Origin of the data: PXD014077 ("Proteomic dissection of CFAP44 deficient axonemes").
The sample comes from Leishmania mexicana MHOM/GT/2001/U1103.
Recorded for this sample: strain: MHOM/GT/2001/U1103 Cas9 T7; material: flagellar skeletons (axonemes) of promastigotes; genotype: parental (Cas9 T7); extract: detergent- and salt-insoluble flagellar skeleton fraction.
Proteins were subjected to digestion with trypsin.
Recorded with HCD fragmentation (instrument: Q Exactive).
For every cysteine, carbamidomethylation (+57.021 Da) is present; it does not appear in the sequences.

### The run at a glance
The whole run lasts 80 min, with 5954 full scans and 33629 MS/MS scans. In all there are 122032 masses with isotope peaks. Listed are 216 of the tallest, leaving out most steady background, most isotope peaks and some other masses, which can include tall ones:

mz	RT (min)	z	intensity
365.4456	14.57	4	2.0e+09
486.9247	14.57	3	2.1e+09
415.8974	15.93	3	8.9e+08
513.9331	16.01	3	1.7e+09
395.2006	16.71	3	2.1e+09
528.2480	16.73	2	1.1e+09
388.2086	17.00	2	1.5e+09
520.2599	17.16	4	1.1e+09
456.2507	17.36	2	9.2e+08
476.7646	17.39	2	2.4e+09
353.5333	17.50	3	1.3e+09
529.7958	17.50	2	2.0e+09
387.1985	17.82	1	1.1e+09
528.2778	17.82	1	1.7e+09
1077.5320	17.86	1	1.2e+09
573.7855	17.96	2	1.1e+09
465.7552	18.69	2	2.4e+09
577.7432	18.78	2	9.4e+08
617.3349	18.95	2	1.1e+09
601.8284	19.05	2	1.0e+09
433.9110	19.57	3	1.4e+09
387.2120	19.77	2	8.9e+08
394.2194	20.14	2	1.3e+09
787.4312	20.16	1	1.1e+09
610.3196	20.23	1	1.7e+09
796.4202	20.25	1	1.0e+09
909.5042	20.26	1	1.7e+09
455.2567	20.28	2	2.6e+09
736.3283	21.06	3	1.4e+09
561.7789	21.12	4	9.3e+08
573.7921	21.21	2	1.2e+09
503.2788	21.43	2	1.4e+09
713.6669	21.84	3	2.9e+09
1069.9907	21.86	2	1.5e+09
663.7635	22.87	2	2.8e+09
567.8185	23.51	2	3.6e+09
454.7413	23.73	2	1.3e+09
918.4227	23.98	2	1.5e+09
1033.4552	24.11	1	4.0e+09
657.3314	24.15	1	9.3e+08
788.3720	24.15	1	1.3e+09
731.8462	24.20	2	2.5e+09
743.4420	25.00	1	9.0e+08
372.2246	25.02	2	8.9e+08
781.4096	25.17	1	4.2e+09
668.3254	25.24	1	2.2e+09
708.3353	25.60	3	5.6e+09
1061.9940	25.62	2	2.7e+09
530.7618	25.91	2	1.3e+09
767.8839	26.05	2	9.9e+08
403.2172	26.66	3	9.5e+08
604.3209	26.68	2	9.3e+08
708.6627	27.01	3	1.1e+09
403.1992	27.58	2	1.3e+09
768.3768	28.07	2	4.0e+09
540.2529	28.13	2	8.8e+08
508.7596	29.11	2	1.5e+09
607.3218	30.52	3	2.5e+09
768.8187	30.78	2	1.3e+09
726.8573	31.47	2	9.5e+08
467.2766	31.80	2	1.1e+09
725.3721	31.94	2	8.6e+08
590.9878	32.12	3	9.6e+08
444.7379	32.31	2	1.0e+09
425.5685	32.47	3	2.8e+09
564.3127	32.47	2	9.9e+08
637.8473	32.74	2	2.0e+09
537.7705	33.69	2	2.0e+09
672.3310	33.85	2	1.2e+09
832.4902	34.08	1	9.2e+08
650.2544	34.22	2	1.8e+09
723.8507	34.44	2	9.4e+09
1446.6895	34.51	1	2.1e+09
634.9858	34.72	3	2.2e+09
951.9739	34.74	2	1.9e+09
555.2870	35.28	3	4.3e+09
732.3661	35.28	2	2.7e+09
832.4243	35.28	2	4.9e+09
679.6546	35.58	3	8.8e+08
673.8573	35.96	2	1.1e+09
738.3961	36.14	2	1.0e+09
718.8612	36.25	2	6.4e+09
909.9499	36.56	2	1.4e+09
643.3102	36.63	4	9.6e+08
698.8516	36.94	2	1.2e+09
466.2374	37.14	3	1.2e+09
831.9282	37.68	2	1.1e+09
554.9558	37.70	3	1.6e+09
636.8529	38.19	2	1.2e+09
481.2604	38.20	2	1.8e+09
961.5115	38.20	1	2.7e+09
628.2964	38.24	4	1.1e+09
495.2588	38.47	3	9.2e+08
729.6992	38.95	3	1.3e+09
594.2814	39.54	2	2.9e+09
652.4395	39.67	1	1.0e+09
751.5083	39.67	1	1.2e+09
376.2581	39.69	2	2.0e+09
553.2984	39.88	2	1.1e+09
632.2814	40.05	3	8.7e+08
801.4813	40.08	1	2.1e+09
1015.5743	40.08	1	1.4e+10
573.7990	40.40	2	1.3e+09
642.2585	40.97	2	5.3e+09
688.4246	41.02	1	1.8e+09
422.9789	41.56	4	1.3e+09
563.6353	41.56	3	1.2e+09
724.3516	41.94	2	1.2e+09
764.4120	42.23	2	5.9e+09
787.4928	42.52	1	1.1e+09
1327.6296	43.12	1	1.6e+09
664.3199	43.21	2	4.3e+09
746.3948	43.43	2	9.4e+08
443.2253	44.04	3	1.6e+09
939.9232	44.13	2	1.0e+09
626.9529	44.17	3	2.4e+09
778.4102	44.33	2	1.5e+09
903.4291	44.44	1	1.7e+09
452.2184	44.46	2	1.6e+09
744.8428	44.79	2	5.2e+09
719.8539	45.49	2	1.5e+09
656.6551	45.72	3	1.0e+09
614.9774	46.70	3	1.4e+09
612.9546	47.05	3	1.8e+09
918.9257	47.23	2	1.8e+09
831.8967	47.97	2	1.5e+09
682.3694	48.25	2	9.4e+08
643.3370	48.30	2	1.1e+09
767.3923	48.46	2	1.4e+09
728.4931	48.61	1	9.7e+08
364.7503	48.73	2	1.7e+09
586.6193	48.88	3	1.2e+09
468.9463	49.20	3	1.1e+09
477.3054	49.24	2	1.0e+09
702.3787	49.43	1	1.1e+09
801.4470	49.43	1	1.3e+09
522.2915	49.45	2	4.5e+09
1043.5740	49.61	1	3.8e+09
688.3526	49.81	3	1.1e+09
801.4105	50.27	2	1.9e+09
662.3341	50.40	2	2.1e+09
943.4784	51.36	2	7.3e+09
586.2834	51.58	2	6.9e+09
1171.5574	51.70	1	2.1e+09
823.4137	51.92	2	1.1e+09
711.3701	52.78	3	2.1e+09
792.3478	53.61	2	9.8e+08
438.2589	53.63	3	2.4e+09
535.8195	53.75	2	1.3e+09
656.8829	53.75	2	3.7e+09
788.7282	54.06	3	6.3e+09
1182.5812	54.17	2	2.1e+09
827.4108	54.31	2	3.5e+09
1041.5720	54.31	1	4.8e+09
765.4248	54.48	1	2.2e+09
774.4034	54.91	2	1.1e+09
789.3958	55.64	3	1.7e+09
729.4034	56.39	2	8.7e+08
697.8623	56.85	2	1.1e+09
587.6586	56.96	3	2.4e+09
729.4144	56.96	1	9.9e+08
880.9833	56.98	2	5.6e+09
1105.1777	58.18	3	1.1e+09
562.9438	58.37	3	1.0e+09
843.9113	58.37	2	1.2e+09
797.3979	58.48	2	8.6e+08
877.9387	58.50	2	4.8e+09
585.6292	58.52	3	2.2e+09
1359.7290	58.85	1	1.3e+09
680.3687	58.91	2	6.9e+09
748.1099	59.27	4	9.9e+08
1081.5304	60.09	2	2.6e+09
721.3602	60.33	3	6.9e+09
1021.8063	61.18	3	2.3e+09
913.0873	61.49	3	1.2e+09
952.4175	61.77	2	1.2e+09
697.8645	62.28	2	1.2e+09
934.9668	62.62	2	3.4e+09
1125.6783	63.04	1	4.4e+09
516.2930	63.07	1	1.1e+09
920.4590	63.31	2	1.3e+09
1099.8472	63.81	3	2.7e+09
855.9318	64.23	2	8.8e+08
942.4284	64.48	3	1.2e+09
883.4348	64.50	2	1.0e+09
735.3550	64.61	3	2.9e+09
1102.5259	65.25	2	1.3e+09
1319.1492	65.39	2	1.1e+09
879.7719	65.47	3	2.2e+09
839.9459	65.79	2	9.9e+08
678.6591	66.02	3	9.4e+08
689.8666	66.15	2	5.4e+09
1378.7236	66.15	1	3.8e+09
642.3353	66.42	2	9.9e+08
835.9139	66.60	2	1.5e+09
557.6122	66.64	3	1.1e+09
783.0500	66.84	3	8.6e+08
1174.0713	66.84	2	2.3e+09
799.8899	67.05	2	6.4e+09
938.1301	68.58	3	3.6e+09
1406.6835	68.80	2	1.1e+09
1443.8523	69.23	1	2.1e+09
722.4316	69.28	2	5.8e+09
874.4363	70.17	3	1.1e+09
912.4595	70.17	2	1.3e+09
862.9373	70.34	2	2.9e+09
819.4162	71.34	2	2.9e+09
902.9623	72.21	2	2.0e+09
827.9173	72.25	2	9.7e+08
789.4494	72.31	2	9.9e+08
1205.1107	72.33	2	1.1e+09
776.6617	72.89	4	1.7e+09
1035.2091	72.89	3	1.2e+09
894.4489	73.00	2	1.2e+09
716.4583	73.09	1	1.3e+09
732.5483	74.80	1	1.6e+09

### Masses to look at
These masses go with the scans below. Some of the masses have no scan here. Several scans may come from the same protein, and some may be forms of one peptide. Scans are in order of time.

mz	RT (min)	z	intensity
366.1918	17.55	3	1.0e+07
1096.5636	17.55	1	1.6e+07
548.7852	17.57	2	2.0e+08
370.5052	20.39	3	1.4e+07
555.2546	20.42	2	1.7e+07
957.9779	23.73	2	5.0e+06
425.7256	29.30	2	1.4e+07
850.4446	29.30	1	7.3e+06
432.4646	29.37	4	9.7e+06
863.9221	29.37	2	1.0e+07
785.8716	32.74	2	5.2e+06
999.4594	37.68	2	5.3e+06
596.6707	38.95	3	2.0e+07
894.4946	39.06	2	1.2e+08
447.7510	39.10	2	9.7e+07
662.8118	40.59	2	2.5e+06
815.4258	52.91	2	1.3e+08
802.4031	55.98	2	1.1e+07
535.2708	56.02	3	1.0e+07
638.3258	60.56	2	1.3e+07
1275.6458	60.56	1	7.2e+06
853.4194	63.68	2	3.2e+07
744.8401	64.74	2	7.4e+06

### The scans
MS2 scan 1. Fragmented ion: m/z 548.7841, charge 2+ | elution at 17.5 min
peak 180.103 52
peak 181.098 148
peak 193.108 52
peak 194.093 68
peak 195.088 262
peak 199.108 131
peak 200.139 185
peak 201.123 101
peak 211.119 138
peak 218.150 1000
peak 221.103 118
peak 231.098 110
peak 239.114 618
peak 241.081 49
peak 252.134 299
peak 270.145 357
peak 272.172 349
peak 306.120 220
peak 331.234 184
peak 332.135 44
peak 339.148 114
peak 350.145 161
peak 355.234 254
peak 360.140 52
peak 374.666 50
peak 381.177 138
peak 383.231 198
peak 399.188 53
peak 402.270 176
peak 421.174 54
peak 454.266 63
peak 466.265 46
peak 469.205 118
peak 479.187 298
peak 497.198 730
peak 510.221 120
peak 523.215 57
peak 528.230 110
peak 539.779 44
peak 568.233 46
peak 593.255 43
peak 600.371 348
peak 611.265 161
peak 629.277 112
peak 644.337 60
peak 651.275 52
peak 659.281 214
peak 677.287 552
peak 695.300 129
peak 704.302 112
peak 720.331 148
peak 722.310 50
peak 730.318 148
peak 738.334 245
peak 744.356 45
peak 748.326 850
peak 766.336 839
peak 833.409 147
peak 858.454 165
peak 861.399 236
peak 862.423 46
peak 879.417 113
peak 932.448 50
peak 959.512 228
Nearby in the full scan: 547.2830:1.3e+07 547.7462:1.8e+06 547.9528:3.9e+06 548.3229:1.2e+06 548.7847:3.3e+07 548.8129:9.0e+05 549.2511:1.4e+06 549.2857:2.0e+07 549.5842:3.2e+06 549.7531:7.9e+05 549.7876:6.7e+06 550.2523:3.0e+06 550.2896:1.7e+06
Match: HTEEPTAIAK (prob. 0.99)
Protein: Uncharacterized protein (LMXM_16_0020, E9AQF8)
Labelled peaks: y(2)+ (218.15), y(3)+ (331.23), y(4)+ (402.27), y(6)+ (600.37), y(8)+ (858.45), y(9)+ (959.51), b(2)+ (239.11), b(4)+ (497.20), b(6)+ (695.30), b(7)+ (766.34), b(8)+ (879.42), y(2)-H2O+ (200.14), y(2)-NH3+ (201.12), b(2)-H2O+ (221.10), b(3)-H2O+ (350.15), b(4)-H2O+ (479.19), b(6)-H2O+ (677.29), b(6)-H2O++ (339.15), b(7)-H2O+ (748.33), b(7)-H2O++ (374.67), b(9)-H2O+ (932.45), a(2)+ (211.12), a(4)+ (469.21), p-H2O++ (539.78), int. PT-H2O (181.10), int. PT (199.11), int. TE (231.10), int. PTA-H2O (252.13), int. PTA (270.15), int. TEE (360.14), int. PTAI (383.23), int. EPTA (399.19), int. PTAIA (454.27)

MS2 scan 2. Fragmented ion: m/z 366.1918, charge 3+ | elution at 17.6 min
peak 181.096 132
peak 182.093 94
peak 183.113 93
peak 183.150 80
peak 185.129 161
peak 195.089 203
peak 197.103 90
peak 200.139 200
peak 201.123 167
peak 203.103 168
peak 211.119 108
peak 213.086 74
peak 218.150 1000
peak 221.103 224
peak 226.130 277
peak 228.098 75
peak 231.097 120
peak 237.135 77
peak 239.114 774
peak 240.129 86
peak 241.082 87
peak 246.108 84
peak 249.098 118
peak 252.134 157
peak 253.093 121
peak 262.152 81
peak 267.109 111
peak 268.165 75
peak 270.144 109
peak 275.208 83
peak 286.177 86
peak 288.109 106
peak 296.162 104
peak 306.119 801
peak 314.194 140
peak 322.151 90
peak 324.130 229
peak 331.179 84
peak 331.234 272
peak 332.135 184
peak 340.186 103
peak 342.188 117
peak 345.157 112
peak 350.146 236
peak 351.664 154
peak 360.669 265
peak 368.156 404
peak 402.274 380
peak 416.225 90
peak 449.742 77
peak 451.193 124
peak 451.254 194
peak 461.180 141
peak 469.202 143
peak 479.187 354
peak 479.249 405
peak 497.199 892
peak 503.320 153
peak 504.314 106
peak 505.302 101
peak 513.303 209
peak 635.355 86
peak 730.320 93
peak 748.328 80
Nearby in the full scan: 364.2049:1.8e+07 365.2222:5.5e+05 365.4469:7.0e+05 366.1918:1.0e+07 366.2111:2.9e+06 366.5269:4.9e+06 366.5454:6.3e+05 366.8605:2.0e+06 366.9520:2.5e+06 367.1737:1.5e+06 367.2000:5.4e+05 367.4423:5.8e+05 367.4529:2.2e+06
The same neutral mass as scan 1, in a different charge state and at about the same time. The peaks in common include that scan's b(2)+, b(4)+, y(2)+, y(3)+ and y(4)+.
Match: HTEEPTAIAK (prob. 0.99)
Protein: Uncharacterized protein (LMXM_16_0020, E9AQF8)
Labelled peaks: y(2)+ (218.15), y(3)+ (331.23), y(4)+ (402.27), y(5)+ (503.32), b(2)+ (239.11), b(3)+ (368.16), b(4)+ (497.20), y(2)-H2O+ (200.14), y(2)-NH3+ (201.12), b(2)-H2O+ (221.10), b(3)-H2O+ (350.15), b(4)-H2O+ (479.19), b(7)-H2O+ (748.33), a(2)+ (211.12), a(4)+ (469.20), int. AI (185.13), int. TE-CO (203.10), int. TE-H2O (213.09), int. TE (231.10), int. PTA-H2O (252.13), int. TAI-H2O (268.17), int. PTA (270.14), int. TAI (286.18)

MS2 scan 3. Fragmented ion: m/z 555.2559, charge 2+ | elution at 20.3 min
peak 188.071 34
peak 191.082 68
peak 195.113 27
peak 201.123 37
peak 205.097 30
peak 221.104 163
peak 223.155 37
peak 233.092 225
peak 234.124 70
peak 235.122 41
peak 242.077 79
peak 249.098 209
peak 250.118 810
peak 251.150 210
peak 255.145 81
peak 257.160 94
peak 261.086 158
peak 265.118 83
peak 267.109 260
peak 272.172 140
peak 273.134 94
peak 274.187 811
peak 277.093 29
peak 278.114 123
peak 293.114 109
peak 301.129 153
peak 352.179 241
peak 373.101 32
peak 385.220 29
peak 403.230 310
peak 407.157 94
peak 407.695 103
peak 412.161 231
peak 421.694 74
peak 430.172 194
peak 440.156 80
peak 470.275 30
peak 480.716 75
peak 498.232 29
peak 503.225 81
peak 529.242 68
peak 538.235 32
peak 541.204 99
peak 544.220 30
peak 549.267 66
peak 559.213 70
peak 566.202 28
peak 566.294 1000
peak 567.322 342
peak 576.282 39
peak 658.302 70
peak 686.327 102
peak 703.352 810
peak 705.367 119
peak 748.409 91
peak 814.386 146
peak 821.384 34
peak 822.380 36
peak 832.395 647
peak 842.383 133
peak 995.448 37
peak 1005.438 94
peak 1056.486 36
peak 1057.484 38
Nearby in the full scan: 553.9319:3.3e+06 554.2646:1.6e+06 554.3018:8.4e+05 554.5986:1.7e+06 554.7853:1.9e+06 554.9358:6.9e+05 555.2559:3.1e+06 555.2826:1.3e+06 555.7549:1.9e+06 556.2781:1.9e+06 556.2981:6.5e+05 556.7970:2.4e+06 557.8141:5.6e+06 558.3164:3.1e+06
Match: NYEHYEVR (prob. 0.99)
Protein: Uncharacterized protein (LMXM_16_0020, E9AQF8)
Labelled peaks: y(2)+ (274.19), y(3)+ (403.23), y(4)+ (566.29), y(5)+ (703.35), y(5)++ (352.18), y(6)+ (832.40), y(7)++ (498.23), b(2)+ (278.11), b(3)+ (407.16), b(4)+ (544.22), y(2)-NH3+ (257.16), y(3)-H2O+ (385.22), y(4)-NH3+ (549.27), y(5)-NH3+ (686.33), y(6)-H2O+ (814.39), y(6)-H2O++ (407.70), b(2)-NH3+ (261.09), a(2)+ (250.12), int. EH-H2O (249.10), int. YE-CO (265.12), int. EH (267.11), int. HY-CO (273.13), int. YE (293.11), int. HY (301.13), int. YEH-H2O (412.16), int. YEH (430.17), int. HYEV (529.24), int. EHYE (559.21)

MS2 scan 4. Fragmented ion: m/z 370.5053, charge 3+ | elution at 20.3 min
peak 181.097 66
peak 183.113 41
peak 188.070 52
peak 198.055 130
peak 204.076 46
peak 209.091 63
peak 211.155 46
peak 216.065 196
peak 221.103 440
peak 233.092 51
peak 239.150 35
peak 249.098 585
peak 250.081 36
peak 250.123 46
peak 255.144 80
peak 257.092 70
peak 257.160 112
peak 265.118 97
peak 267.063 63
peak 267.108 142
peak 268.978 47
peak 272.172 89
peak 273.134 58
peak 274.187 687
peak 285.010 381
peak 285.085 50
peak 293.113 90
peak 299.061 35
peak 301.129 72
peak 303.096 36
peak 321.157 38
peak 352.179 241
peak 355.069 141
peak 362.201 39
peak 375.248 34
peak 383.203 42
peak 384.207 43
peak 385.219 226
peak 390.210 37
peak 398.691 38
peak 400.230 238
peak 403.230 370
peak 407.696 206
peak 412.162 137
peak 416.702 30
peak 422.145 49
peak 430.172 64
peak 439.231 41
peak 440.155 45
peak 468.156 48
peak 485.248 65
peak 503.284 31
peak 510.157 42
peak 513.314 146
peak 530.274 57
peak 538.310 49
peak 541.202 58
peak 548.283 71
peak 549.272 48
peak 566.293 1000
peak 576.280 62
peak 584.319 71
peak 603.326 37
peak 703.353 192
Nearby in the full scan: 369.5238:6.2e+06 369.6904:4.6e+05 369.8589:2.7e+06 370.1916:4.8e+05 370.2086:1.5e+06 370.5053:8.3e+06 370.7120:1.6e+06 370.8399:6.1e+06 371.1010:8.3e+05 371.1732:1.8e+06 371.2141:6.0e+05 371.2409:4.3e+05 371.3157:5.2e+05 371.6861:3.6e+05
The same neutral mass as scan 3, in a different charge state and at about the same time. Recurring here: that scan's y(2)+, y(3)+, y(4)+, y(5)+ and y(5)++.
Match: NYEHYEVR (prob. 0.99)
Protein: Uncharacterized protein (LMXM_16_0020, E9AQF8)
Labelled peaks: y(2)+ (274.19), y(3)+ (403.23), y(4)+ (566.29), y(5)+ (703.35), y(5)++ (352.18), y(6)++ (416.70), y(2)-NH3+ (257.16), y(3)-H2O+ (385.22), y(4)-H2O+ (548.28), y(4)-NH3+ (549.27), y(6)-H2O++ (407.70), int. EH-H2O (249.10), int. YE-CO (265.12), int. EH (267.11), int. HY-CO (273.13), int. YE (293.11), int. HY (301.13), int. YEH-H2O (412.16), int. YEH (430.17)

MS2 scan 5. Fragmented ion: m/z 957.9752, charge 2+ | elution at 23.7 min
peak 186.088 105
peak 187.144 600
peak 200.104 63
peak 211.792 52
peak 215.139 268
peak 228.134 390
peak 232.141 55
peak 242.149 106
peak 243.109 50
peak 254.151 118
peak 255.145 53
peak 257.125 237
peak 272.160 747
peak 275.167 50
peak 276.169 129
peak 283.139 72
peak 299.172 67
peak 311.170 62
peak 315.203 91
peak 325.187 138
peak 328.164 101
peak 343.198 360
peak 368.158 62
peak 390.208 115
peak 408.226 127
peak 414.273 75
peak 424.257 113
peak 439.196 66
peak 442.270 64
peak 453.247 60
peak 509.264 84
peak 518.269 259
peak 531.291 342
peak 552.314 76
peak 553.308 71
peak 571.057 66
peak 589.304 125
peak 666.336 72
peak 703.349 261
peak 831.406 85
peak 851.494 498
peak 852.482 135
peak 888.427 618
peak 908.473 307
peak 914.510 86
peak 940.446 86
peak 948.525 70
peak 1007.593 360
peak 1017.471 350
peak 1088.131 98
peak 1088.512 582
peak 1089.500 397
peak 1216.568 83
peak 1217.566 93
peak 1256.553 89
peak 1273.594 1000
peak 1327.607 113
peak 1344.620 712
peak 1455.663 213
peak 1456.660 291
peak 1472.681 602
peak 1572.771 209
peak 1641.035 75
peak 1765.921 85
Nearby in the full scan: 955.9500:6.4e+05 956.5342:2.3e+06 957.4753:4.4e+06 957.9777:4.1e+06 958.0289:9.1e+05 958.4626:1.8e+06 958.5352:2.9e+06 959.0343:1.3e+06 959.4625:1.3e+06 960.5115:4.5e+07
Match: TLGAVQAGQAEGQNAQNTR via the M+1 peak (prob. 0.99)
Protein: EF-hand domain-containing protein (LMXM_33_1030, E9B4S5)
Labelled peaks: y(2)+ (276.17), y(3)+ (390.21), y(4)+ (518.27), y(5)+ (589.30), y(6)+ (703.35), y(7)+ (831.41), y(8)+ (888.43), y(9)+ (1017.47), y(10)+ (1088.51), y(11)+ (1216.57), y(12)+ (1273.59), y(13)+ (1344.62), y(14)+ (1472.68), b(2)+ (215.14), b(3)+ (272.16), b(4)+ (343.20), b(5)+ (442.27), y(12)-NH3+ (1256.55), y(13)-NH3+ (1327.61), y(14)-NH3+ (1455.66), b(3)-H2O+ (254.15), b(4)-H2O+ (325.19), b(5)-H2O+ (424.26), b(6)-H2O+ (552.31), a(2)+ (187.14), a(4)+ (315.20), a(5)+ (414.27), int. GQ (186.09), int. QA (200.10), int. VQ (228.13), int. LGA (242.15), int. QN (243.11), int. QAG (257.13), int. AVQ (299.17), int. AGQA (328.16), y(11)+ isotope (1217.57), y(14)-NH3+ isotope (1456.66)

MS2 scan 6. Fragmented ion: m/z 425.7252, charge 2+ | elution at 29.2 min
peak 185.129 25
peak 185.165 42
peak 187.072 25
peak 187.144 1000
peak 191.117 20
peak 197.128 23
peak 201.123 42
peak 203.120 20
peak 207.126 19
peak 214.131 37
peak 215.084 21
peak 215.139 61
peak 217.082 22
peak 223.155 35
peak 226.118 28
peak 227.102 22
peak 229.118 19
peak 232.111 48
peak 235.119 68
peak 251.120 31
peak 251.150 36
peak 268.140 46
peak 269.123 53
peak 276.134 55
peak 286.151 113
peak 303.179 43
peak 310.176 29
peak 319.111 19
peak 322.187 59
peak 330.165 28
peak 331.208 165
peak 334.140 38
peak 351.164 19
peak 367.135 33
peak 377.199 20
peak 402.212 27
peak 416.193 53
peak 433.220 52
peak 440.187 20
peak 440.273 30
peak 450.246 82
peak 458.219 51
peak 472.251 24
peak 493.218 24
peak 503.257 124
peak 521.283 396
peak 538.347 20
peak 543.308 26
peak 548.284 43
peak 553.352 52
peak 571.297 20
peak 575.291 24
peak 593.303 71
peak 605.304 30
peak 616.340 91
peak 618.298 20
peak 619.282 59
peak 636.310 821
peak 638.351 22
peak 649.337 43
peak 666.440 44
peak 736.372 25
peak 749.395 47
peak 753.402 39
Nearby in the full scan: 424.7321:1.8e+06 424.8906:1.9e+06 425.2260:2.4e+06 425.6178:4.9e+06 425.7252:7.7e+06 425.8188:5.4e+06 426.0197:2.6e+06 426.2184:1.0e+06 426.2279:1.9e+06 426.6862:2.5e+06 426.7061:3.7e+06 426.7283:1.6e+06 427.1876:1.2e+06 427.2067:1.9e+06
Match: TIDAFQR (prob. 0.99)
Protein: Uncharacterized protein (LMXM_16_0020, E9AQF8)
Labelled peaks: y(2)+ (303.18), y(3)+ (450.25), y(4)+ (521.28), y(5)+ (636.31), y(6)+ (749.40), b(2)+ (215.14), b(3)+ (330.17), y(2)-NH3+ (286.15), y(3)-NH3+ (433.22), y(5)-H2O+ (618.30), y(5)-NH3+ (619.28), b(2)-H2O+ (197.13), a(2)+ (187.14), int. DA (187.07), int. ID-CO (201.12), int. ID (229.12), int. FQ (276.13), int. DAF (334.14)
Probable second peptide in the scan: TTDNHIPHSTAPVHLGDGVR/5 at m/z 425.62, with y(3)+ (331.21), y(5)+ (503.26), y(6)+ (616.34), y(7)+ (753.40)

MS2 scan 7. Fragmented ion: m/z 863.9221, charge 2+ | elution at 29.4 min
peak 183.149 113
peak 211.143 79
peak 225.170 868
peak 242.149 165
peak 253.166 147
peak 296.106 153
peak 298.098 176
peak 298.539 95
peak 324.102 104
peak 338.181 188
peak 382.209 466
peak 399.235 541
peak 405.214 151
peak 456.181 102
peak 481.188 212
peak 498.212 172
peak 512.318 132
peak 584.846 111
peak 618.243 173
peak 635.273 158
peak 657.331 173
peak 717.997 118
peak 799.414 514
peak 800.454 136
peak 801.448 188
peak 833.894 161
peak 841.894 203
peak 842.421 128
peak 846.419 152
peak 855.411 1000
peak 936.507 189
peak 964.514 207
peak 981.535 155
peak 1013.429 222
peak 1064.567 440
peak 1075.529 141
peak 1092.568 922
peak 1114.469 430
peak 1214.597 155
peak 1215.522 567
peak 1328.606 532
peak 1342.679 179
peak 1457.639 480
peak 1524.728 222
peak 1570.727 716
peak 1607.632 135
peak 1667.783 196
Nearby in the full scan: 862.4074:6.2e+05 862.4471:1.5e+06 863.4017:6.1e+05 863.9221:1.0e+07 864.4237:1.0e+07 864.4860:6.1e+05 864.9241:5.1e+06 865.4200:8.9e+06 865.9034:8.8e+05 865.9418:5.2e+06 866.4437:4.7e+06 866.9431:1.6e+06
Match: RIEITTSYQHCYR (prob. 0.99)
Protein: Uncharacterized protein (LMXM_16_0020, E9AQF8)
Labelled peaks: y(2)+ (338.18), y(3)+ (498.21), y(4)+ (635.27), y(7)+ (1013.43), y(8)+ (1114.47), y(9)+ (1215.52), y(10)+ (1328.61), y(11)+ (1457.64), y(12)+ (1570.73), b(3)+ (399.24), b(4)+ (512.32), b(7)+ (801.45), b(8)+ (964.51), b(9)+ (1092.57), y(3)-NH3+ (481.19), y(4)-NH3+ (618.24), b(2)-NH3+ (253.17), b(3)-NH3+ (382.21), b(9)-NH3+ (1075.53), a(9)+ (1064.57), p-NH3++ (855.41), int. CY-CO (296.11), int. HC (298.10), int. CY (324.10)

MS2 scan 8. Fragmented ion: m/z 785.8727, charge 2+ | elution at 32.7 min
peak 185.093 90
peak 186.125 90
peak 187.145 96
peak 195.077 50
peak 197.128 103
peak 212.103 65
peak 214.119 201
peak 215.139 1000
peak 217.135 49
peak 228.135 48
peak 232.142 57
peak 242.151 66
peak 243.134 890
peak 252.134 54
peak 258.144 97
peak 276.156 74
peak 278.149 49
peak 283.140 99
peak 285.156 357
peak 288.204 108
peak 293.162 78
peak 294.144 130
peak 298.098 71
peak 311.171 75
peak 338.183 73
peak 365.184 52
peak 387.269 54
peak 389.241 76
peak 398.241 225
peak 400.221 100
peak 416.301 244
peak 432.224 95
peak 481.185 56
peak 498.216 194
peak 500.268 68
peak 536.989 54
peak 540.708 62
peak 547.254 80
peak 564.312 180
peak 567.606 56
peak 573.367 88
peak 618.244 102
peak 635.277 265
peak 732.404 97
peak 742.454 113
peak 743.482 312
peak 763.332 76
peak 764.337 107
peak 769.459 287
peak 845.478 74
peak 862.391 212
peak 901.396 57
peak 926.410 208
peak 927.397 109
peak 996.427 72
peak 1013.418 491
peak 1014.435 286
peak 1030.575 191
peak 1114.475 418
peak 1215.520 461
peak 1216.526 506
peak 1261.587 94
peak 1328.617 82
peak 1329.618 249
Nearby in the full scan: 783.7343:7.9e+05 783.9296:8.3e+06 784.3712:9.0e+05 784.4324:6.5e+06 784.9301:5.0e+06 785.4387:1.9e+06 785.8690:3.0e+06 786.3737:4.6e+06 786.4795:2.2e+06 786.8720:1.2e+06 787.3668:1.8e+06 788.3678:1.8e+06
Relative to scan 7, this peptide measures about 156.10 Da lighter. The peaks in common include that scan's y(2)+, y(3)+, y(4)+, y(7)+, y(8)+, y(9)+ and y(10)+. Shifted by that mass: that scan's b(3)+ to 243.13 (b(2)+ here).
Match: IEITTSYQHCYR (prob. 0.99)
Protein: Uncharacterized protein (LMXM_16_0020, E9AQF8)
Labelled peaks: y(2)+ (338.18), y(3)+ (498.22), y(4)+ (635.28), y(5)+ (763.33), y(6)+ (926.41), y(7)+ (1013.42), y(8)+ (1114.48), y(9)+ (1215.52), y(10)+ (1328.62), b(2)+ (243.13), y(3)-NH3+ (481.19), y(4)-NH3+ (618.24), b(10)-NH3+ (1216.53), a(2)+ (215.14), int. HC (298.10)

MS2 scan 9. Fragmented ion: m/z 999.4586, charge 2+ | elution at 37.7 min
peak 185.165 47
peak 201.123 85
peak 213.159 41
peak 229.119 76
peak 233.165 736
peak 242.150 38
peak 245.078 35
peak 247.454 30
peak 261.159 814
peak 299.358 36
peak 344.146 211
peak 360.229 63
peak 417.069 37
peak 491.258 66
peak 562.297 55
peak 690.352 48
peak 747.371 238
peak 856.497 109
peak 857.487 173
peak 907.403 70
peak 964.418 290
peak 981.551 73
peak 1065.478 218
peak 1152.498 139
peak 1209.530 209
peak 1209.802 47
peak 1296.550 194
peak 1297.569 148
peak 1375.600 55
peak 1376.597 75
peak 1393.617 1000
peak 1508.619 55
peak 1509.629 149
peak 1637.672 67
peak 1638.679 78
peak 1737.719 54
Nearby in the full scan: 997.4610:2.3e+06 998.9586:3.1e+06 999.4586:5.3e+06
Match: FLVEDPSGSTGCGGAASSAAR via the M+1 peak (prob. 0.99)
Protein: EF-hand domain-containing protein (LMXM_33_1030, E9B4S5)
Labelled peaks: y(5)+ (491.26), y(6)+ (562.30), y(8)+ (690.35), y(9)+ (747.37), y(10)+ (907.40), y(11)+ (964.42), y(12)+ (1065.48), y(13)+ (1152.50), y(14)+ (1209.53), y(15)+ (1296.55), y(16)+ (1393.62), y(17)+ (1508.62), y(18)+ (1637.67), b(2)+ (261.16), b(3)+ (360.23), y(16)-H2O+ (1375.60), y(16)-NH3+ (1376.60), a(2)+ (233.17), int. LV-CO (185.17), int. VE-CO (201.12), int. LV (213.16), int. VE (229.12), int. ED (245.08), int. VED (344.15), y(17)+ isotope (1509.63), y(18)+ isotope (1638.68)

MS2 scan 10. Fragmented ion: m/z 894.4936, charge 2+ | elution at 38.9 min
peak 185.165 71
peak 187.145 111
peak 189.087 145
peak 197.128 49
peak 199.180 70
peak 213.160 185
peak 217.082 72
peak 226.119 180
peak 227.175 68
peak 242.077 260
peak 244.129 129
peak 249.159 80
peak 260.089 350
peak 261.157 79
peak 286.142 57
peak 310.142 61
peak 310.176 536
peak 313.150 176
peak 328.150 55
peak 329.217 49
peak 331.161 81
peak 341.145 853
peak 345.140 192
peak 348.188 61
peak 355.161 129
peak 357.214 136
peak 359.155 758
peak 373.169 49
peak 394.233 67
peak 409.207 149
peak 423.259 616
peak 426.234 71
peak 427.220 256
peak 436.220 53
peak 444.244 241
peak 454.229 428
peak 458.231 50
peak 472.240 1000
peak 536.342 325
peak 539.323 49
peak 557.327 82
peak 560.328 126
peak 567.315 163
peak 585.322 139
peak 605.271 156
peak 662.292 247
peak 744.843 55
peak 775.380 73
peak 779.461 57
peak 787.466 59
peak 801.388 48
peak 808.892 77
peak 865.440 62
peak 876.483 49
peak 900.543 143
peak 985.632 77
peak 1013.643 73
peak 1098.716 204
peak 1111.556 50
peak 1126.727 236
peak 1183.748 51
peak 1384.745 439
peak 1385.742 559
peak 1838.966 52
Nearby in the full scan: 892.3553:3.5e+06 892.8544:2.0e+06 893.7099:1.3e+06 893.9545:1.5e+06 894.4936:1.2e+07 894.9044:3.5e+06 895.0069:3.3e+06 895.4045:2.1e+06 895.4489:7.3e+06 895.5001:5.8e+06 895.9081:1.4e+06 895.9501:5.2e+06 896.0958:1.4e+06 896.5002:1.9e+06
Match: RPTPVHVIIIGPCGSGK (prob. 0.90)
Protein: Uncharacterized protein (LMXM_16_0020, E9AQF8)
Labelled peaks: y(4)+ (348.19), y(6)+ (605.27), y(7)+ (662.29), y(8)+ (775.38), b(7)+ (787.47), b(8)+ (900.54), b(9)+ (1013.64), b(10)+ (1126.73), b(11)+ (1183.75), y(4)-NH3+ (331.16), y(9)-NH3++ (436.22), a(9)+ (985.63), a(10)+ (1098.72)

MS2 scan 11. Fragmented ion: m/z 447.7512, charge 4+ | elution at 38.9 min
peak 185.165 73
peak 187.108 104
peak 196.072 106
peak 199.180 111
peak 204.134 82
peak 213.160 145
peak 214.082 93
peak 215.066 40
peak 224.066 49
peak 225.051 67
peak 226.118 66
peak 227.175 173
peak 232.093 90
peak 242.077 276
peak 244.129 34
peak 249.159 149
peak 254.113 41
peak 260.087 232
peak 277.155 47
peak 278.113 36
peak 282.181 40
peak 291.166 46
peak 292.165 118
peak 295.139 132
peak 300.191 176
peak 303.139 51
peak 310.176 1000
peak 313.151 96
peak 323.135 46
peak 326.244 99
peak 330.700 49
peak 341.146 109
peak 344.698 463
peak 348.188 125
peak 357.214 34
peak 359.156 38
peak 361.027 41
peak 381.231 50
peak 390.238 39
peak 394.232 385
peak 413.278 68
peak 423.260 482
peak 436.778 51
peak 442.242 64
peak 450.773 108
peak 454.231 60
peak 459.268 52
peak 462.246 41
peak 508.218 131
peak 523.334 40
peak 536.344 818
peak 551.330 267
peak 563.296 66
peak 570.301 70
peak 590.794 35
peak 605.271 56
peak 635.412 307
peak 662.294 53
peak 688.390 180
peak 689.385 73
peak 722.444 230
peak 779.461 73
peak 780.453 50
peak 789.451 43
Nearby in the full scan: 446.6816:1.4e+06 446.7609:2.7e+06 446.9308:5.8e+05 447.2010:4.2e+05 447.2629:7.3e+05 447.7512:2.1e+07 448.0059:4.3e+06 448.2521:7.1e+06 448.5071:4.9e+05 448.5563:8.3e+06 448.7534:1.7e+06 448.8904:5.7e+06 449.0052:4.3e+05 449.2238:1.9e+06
The same neutral mass as scan 10, in a different charge state and at about the same time. The peaks in common include scan 10's y(4)+, y(6)+ and y(7)+.
Match: RPTPVHVIIIGPCGSGK (prob. 0.90)
Protein: Uncharacterized protein (LMXM_16_0020, E9AQF8)
Labelled peaks: y(2)+ (204.13), y(3)+ (291.17), y(4)+ (348.19), y(5)+ (508.22), y(6)+ (605.27), y(6)++ (303.14), y(7)+ (662.29), b(5)+ (551.33), b(6)+ (688.39), b(6)++ (344.70), b(7)++ (394.23), b(8)++ (450.77), y(2)-NH3+ (187.11), y(7)-NH3++ (323.14), a(5)+ (523.33), int. VII (326.24)
Probable second peptide in the scan: DGSVLLYK/2 at m/z 447.75, with b(3)+ (260.09), y(2)+ (310.18), b(4)+ (359.16), y(3)+ (423.26), y(4)+ (536.34), y(5)+ (635.41), y(6)+ (722.44), y(7)+ (779.46)

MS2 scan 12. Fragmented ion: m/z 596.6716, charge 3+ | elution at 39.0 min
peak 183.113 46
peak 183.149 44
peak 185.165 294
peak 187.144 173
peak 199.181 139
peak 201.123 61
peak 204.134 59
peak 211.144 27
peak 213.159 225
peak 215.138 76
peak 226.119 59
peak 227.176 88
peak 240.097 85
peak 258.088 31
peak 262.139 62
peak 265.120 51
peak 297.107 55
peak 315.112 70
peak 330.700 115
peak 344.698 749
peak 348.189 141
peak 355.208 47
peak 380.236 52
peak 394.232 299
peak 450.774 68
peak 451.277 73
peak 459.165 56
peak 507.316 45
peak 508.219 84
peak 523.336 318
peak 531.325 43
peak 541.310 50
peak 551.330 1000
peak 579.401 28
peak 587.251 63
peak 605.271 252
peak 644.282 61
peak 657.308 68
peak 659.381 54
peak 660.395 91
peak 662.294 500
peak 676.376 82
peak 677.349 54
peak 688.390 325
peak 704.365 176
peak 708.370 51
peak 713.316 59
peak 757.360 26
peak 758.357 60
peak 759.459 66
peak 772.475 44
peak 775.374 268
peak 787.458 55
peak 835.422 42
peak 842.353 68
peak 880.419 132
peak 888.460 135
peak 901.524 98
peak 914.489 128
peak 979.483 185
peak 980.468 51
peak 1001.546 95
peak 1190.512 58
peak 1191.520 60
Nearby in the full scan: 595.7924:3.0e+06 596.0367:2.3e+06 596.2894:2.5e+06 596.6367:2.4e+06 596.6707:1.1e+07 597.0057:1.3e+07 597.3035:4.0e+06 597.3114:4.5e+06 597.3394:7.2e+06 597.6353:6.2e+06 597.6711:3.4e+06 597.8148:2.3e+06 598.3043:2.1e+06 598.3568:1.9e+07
Same neutral mass as scan 11, in a different charge state and at about the same time. Recurring here: that scan's b(6)++, b(7)++, b(8)++, y(2)+, y(4)+, y(5)+, y(6)+ and y(7)+.
Match: RPTPVHVIIIGPCGSGK (prob. 0.99)
Protein: Uncharacterized protein (LMXM_16_0020, E9AQF8)
Labelled peaks: y(2)+ (204.13), y(4)+ (348.19), y(5)+ (508.22), y(6)+ (605.27), y(7)+ (662.29), y(8)+ (775.37), y(9)+ (888.46), y(10)+ (1001.55), b(3)+ (355.21), b(5)+ (551.33), b(6)+ (688.39), b(6)++ (344.70), b(7)+ (787.46), b(7)++ (394.23), b(8)++ (450.77), b(9)++ (507.32), y(7)-H2O+ (644.28), y(8)-H2O+ (757.36), y(8)-NH3+ (758.36), a(5)+ (523.34), a(6)+ (660.40), a(7)+ (759.46), int. VI-CO (185.17), int. II-CO (199.18), int. VI (213.16), int. II (227.18), int. GPC (315.11), int. PCGSG (459.17), b(8)++ isotope (451.28)

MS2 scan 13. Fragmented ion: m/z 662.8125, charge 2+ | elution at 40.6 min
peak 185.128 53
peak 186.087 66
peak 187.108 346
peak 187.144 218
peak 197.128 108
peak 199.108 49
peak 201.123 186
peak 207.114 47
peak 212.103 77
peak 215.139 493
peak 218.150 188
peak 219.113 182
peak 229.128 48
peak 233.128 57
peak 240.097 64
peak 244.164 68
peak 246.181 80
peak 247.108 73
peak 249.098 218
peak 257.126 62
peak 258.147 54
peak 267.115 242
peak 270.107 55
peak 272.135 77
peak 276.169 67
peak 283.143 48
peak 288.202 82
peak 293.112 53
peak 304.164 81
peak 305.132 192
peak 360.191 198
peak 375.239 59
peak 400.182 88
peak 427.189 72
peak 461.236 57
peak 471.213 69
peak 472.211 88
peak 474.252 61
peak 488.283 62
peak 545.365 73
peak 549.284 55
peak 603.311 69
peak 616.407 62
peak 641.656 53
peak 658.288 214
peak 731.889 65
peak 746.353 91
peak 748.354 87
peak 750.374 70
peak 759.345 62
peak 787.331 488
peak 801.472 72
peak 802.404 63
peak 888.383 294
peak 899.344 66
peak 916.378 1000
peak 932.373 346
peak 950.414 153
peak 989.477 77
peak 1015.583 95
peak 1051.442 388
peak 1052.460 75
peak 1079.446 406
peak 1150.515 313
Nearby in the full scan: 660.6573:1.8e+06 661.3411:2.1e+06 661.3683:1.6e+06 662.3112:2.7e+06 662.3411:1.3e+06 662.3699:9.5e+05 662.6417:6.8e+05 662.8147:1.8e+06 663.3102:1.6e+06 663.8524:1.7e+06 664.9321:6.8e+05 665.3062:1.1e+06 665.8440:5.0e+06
Match: RDEAWEEYVK (prob. 0.99)
Protein: BAR domain-containing protein (LMXM_08_0870, E9AMG1)
Labelled peaks: y(2)+ (246.18), b(2)+ (272.14), b(4)+ (472.21), b(5)+ (658.29), b(6)+ (787.33), b(7)+ (916.38), b(8)+ (1079.45), y(9)-H2O+ (1150.52), b(7)-NH3+ (899.34), a(6)+ (759.35), a(7)+ (888.38), a(8)+ (1051.44)

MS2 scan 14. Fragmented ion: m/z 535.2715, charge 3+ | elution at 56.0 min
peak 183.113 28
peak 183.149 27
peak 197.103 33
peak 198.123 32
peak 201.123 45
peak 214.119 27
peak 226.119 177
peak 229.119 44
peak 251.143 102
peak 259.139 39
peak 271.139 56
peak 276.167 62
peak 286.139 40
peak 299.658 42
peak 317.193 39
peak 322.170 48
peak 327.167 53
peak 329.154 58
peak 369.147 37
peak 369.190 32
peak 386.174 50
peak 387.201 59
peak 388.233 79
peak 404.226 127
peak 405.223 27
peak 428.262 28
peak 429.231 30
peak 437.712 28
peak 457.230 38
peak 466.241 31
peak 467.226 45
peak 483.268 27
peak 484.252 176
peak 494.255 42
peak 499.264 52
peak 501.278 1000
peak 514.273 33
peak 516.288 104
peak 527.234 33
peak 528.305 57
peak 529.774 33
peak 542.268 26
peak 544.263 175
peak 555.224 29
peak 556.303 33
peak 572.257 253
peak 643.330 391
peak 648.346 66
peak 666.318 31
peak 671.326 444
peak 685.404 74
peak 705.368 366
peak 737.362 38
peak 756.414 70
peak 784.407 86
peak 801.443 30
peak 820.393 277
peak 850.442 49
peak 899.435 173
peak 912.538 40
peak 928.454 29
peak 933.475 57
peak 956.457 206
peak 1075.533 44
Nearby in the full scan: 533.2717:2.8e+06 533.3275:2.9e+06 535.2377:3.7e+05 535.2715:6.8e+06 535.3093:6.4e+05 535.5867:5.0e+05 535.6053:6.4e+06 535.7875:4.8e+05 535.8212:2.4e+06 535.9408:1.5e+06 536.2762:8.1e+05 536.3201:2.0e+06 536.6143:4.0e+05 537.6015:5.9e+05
Match: DGRGWVLDGFPQTR (prob. 0.99)
Protein: Uncharacterized protein (LMXM_16_0020, E9AQF8)
Labelled peaks: y(2)+ (276.17), y(3)+ (404.23), y(4)+ (501.28), y(4)++ (251.14), y(5)+ (648.35), y(6)+ (705.37), y(7)+ (820.39), y(8)+ (933.48), b(3)+ (329.15), b(4)+ (386.17), b(5)+ (572.26), b(6)+ (671.33), b(7)+ (784.41), b(8)+ (899.44), b(9)+ (956.46), y(2)-NH3+ (259.14), y(3)-NH3+ (387.20), y(4)-H2O+ (483.27), y(4)-NH3+ (484.25), a(5)+ (544.26), a(6)+ (643.33), a(7)+ (756.41), int. PQ-CO (198.12), int. LD-CO (201.12), int. PQ (226.12), int. LD (229.12), int. LDG (286.14), int. PQT (327.17), int. GRGW (457.23)

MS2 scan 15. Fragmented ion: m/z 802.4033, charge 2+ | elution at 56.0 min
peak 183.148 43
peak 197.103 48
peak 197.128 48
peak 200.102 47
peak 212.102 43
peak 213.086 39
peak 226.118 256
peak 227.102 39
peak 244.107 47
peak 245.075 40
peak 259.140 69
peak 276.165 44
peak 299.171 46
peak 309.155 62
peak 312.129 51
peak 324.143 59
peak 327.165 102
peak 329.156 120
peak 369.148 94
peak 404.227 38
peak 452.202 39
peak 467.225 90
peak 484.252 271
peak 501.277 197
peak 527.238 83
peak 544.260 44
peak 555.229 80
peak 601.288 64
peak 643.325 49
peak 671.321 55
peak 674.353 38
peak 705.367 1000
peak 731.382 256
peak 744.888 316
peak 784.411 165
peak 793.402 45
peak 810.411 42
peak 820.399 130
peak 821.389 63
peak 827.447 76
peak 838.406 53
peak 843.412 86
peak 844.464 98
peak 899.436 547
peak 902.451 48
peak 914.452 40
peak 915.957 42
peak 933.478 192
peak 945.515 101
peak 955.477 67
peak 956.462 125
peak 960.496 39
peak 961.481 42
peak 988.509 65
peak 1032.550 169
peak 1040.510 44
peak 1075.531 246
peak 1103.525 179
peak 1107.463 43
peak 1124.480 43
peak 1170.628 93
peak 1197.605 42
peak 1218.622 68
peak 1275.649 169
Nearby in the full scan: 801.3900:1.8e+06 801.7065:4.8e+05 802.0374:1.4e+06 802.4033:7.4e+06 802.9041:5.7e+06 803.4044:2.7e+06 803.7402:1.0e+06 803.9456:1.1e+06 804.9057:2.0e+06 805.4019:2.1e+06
The same neutral mass as scan 14, in a different charge state and at about the same time. Shared peaks include that scan's b(8)+, b(9)+, y(2)+, y(3)+, y(4)+, y(6)+, y(7)+ and y(8)+.
Match: DGRGWVLDGFPQTR (prob. 0.99)
Protein: Uncharacterized protein (LMXM_16_0020, E9AQF8)
Labelled peaks: y(2)+ (276.17), y(3)+ (404.23), y(4)+ (501.28), y(6)+ (705.37), y(7)+ (820.40), y(8)+ (933.48), y(9)+ (1032.55), y(10)+ (1218.62), y(11)+ (1275.65), y(13)++ (744.89), b(3)+ (329.16), b(6)+ (671.32), b(7)+ (784.41), b(8)+ (899.44), b(9)+ (956.46), b(10)+ (1103.53), y(2)-NH3+ (259.14), y(4)-NH3+ (484.25), b(3)-NH3+ (312.13), b(4)-NH3+ (369.15), b(5)-NH3+ (555.23), a(10)+ (1075.53), p-H2O++ (793.40), int. PQ (226.12), int. GW (244.11), int. PQT-H2O (309.16), int. PQT (327.17)
Probable second peptide in the scan: WHQCLLNGDLPQTIGGGIGQSR/3 at m/z 803.07, with b(2)+ (324.14), b(3)+ (452.20), y(7)+ (674.35), y(8)+ (731.38), b(6)+ (838.41), y(9)+ (844.46), y(10)+ (945.52), y(12)+ (1170.63)

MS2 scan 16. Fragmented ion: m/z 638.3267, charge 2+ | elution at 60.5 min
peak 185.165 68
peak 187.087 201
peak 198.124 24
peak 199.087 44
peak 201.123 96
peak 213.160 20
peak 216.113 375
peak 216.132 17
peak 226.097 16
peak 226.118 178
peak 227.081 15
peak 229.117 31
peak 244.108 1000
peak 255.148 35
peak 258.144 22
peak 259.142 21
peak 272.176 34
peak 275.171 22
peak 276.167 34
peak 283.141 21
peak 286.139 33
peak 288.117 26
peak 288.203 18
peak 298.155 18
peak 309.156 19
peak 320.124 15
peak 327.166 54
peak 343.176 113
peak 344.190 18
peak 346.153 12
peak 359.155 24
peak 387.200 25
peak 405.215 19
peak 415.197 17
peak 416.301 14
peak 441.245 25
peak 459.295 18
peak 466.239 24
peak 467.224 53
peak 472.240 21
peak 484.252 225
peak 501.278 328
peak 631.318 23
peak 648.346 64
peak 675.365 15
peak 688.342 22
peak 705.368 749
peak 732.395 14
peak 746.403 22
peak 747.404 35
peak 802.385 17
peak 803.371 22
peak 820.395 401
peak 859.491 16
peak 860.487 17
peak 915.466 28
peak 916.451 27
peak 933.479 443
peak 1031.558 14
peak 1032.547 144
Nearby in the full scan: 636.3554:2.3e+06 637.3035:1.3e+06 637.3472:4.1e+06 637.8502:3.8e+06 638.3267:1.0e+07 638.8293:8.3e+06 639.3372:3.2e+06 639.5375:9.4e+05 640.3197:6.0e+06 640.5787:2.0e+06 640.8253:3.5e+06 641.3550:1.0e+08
Relative to scan 15, this peptide measures about 328.15 Da lighter. Shared peaks include that scan's y(2)+, y(4)+, y(6)+, y(7)+, y(8)+ and y(9)+. Moved by the same mass: that scan's b(6)+ to 343.18 (b(3)+ here).
Match: GWVLDGFPQTR (prob. 0.99)
Protein: Uncharacterized protein (LMXM_16_0020, E9AQF8)
Labelled peaks: y(2)+ (276.17), y(4)+ (501.28), y(5)+ (648.35), y(6)+ (705.37), y(7)+ (820.40), y(8)+ (933.48), y(9)+ (1032.55), b(2)+ (244.11), b(3)+ (343.18), y(2)-NH3+ (259.14), y(3)-NH3+ (387.20), y(4)-NH3+ (484.25), y(5)-NH3+ (631.32), y(6)-NH3+ (688.34), y(7)-H2O+ (802.39), y(7)-NH3+ (803.37), y(8)-H2O+ (915.47), y(8)-NH3+ (916.45), b(2)-H2O+ (226.10), a(2)+ (216.11), int. VL-CO (185.17), int. PQ-CO (198.12), int. LD-CO (201.12), int. VL (213.16), int. PQ (226.12), int. LD (229.12), int. LDG (286.14), int. PQT-H2O (309.16), int. DGF (320.12), int. PQT (327.17)

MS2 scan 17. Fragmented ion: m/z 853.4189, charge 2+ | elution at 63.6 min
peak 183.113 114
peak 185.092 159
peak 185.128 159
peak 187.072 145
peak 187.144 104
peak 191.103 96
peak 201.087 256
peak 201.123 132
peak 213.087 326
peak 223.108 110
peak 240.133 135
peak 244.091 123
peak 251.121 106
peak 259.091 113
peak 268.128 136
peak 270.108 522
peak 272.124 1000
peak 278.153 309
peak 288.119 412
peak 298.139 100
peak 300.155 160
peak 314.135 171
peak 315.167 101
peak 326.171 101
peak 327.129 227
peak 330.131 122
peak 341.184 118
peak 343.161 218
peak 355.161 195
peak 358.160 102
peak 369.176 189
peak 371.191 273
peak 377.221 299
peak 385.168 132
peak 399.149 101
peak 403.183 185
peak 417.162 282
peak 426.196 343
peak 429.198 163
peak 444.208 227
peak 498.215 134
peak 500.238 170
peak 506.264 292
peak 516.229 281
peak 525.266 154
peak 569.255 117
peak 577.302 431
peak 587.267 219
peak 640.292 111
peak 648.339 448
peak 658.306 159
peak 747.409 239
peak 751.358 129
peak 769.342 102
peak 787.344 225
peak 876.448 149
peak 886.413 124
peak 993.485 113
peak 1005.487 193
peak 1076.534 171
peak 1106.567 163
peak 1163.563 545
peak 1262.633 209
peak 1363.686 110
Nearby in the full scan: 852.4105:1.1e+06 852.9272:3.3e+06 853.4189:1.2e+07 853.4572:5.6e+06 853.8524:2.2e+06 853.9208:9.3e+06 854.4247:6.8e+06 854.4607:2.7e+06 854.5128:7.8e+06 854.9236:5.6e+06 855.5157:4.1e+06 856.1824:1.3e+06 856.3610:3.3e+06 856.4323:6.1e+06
Match: GVDATVSAEEVAAEVMK (prob. 0.99)
Protein: Uncharacterized protein (LMXM_16_0020, E9AQF8)
Labelled peaks: y(2)+ (278.15), y(3)+ (377.22), y(4)+ (506.26), y(5)+ (577.30), y(6)+ (648.34), y(7)+ (747.41), y(8)+ (876.45), y(9)+ (1005.49), y(10)+ (1076.53), y(11)+ (1163.56), y(12)+ (1262.63), y(13)+ (1363.69), b(3)+ (272.12), b(4)+ (343.16), b(5)+ (444.21), b(5)-H2O+ (426.20), b(6)-H2O+ (525.27), a(4)+ (315.17), int. TV-H2O (183.11), int. DA (187.07), int. AE (201.09), int. TV (201.12), int. EE (259.09), int. DAT-H2O (270.11), int. DAT (288.12), int. EVA (300.16), int. AEE (330.13), int. EEV (358.16), int. EVAA (371.19), int. SAEE (417.16), int. AEEV (429.20)

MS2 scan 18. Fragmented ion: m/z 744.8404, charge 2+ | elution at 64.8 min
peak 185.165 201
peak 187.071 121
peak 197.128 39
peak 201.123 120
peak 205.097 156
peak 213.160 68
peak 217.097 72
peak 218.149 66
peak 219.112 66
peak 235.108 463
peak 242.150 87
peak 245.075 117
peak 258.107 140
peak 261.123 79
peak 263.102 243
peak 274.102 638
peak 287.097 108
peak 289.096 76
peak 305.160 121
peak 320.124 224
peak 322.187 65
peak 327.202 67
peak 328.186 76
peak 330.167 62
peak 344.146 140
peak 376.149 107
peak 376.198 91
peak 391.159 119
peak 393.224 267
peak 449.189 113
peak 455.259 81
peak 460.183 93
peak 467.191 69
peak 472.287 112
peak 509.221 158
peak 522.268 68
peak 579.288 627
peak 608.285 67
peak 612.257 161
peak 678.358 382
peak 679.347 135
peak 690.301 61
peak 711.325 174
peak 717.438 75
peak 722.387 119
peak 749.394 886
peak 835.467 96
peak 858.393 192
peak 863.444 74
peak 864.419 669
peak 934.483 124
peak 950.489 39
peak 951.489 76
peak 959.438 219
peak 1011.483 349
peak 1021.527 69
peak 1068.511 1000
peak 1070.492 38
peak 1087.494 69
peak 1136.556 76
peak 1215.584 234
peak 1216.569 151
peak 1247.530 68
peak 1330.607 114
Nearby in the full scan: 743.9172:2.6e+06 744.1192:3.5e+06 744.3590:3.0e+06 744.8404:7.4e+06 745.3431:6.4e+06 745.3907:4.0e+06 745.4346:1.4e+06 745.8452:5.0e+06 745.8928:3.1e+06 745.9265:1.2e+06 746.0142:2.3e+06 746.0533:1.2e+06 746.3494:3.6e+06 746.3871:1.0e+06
Match: SADFGFDAVGEAFR (prob. 0.99)
Protein: EF-hand domain-containing protein (LMXM_33_1030, E9B4S5)
Labelled peaks: y(2)+ (322.19), y(3)+ (393.22), y(4)+ (522.27), y(5)+ (579.29), y(6)+ (678.36), y(7)+ (749.39), y(8)+ (864.42), y(9)+ (1011.48), y(10)+ (1068.51), y(11)+ (1215.58), y(12)+ (1330.61), b(3)+ (274.10), y(2)-NH3+ (305.16), y(3)-NH3+ (376.20), b(5)-H2O+ (460.18), int. AD (187.07), int. FG (205.10), int. AF (219.11), int. DF-CO (235.11), int. GEA (258.11), int. DF (263.10), int. DFG (320.12), int. ADFG (391.16), int. DFGF (467.19)

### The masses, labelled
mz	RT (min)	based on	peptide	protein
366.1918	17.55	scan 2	HTEEPTAIAK	Uncharacterized protein (E9AQF8)
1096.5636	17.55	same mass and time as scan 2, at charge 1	HTEEPTAIAK	Uncharacterized protein (E9AQF8)
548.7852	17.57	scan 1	HTEEPTAIAK	Uncharacterized protein (E9AQF8)
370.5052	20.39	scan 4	NYEHYEVR	Uncharacterized protein (E9AQF8)
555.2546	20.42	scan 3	NYEHYEVR	Uncharacterized protein (E9AQF8)
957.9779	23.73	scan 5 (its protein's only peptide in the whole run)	TLGAVQAGQAEGQNAQNTR via the M+1 peak	EF-hand domain-containing protein (E9B4S5) (rests on one peptide)
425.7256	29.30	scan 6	TIDAFQR	Uncharacterized protein (E9AQF8)
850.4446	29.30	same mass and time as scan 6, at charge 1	TIDAFQR	Uncharacterized protein (E9AQF8)
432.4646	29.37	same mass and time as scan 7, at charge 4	RIEITTSYQHCYR	Uncharacterized protein (E9AQF8)
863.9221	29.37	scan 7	RIEITTSYQHCYR	Uncharacterized protein (E9AQF8)
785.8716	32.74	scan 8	IEITTSYQHCYR	Uncharacterized protein (E9AQF8)
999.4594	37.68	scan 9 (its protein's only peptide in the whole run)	FLVEDPSGSTGCGGAASSAAR via the M+1 peak	EF-hand domain-containing protein (E9B4S5) (rests on one peptide)
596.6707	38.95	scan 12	RPTPVHVIIIGPCGSGK	Uncharacterized protein (E9AQF8)
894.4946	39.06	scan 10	RPTPVHVIIIGPCGSGK	Uncharacterized protein (E9AQF8)
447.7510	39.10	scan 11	RPTPVHVIIIGPCGSGK	Uncharacterized protein (E9AQF8)
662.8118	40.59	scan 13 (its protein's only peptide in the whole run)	RDEAWEEYVK	BAR domain-containing protein (E9AMG1) (rests on one peptide)
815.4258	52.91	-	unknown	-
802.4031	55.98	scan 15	DGRGWVLDGFPQTR	Uncharacterized protein (E9AQF8)
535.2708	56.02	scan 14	DGRGWVLDGFPQTR	Uncharacterized protein (E9AQF8)
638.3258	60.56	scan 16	GWVLDGFPQTR	Uncharacterized protein (E9AQF8)
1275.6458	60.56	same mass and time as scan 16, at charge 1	GWVLDGFPQTR	Uncharacterized protein (E9AQF8)
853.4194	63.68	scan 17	GVDATVSAEEVAAEVMK	Uncharacterized protein (E9AQF8)
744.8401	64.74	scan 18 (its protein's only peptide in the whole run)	SADFGFDAVGEAFR	EF-hand domain-containing protein (E9B4S5) (rests on one peptide)

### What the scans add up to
- Scans 1, 2, 3, 4, 6, 7, 8, 10, 11, 12, 14, 15, 16 and 17: 9 peptides of Uncharacterized protein (LMXM_16_0020, E9AQF8). These scans cover residues 48-64, 106-119 and 159-213 of its 214 residues.
- Scans 5, 9 and 18: 3 peptides of EF-hand domain-containing protein (LMXM_33_1030, E9B4S5). These scans cover residues 22-42, 133-151 and 177-190 of its 254 residues.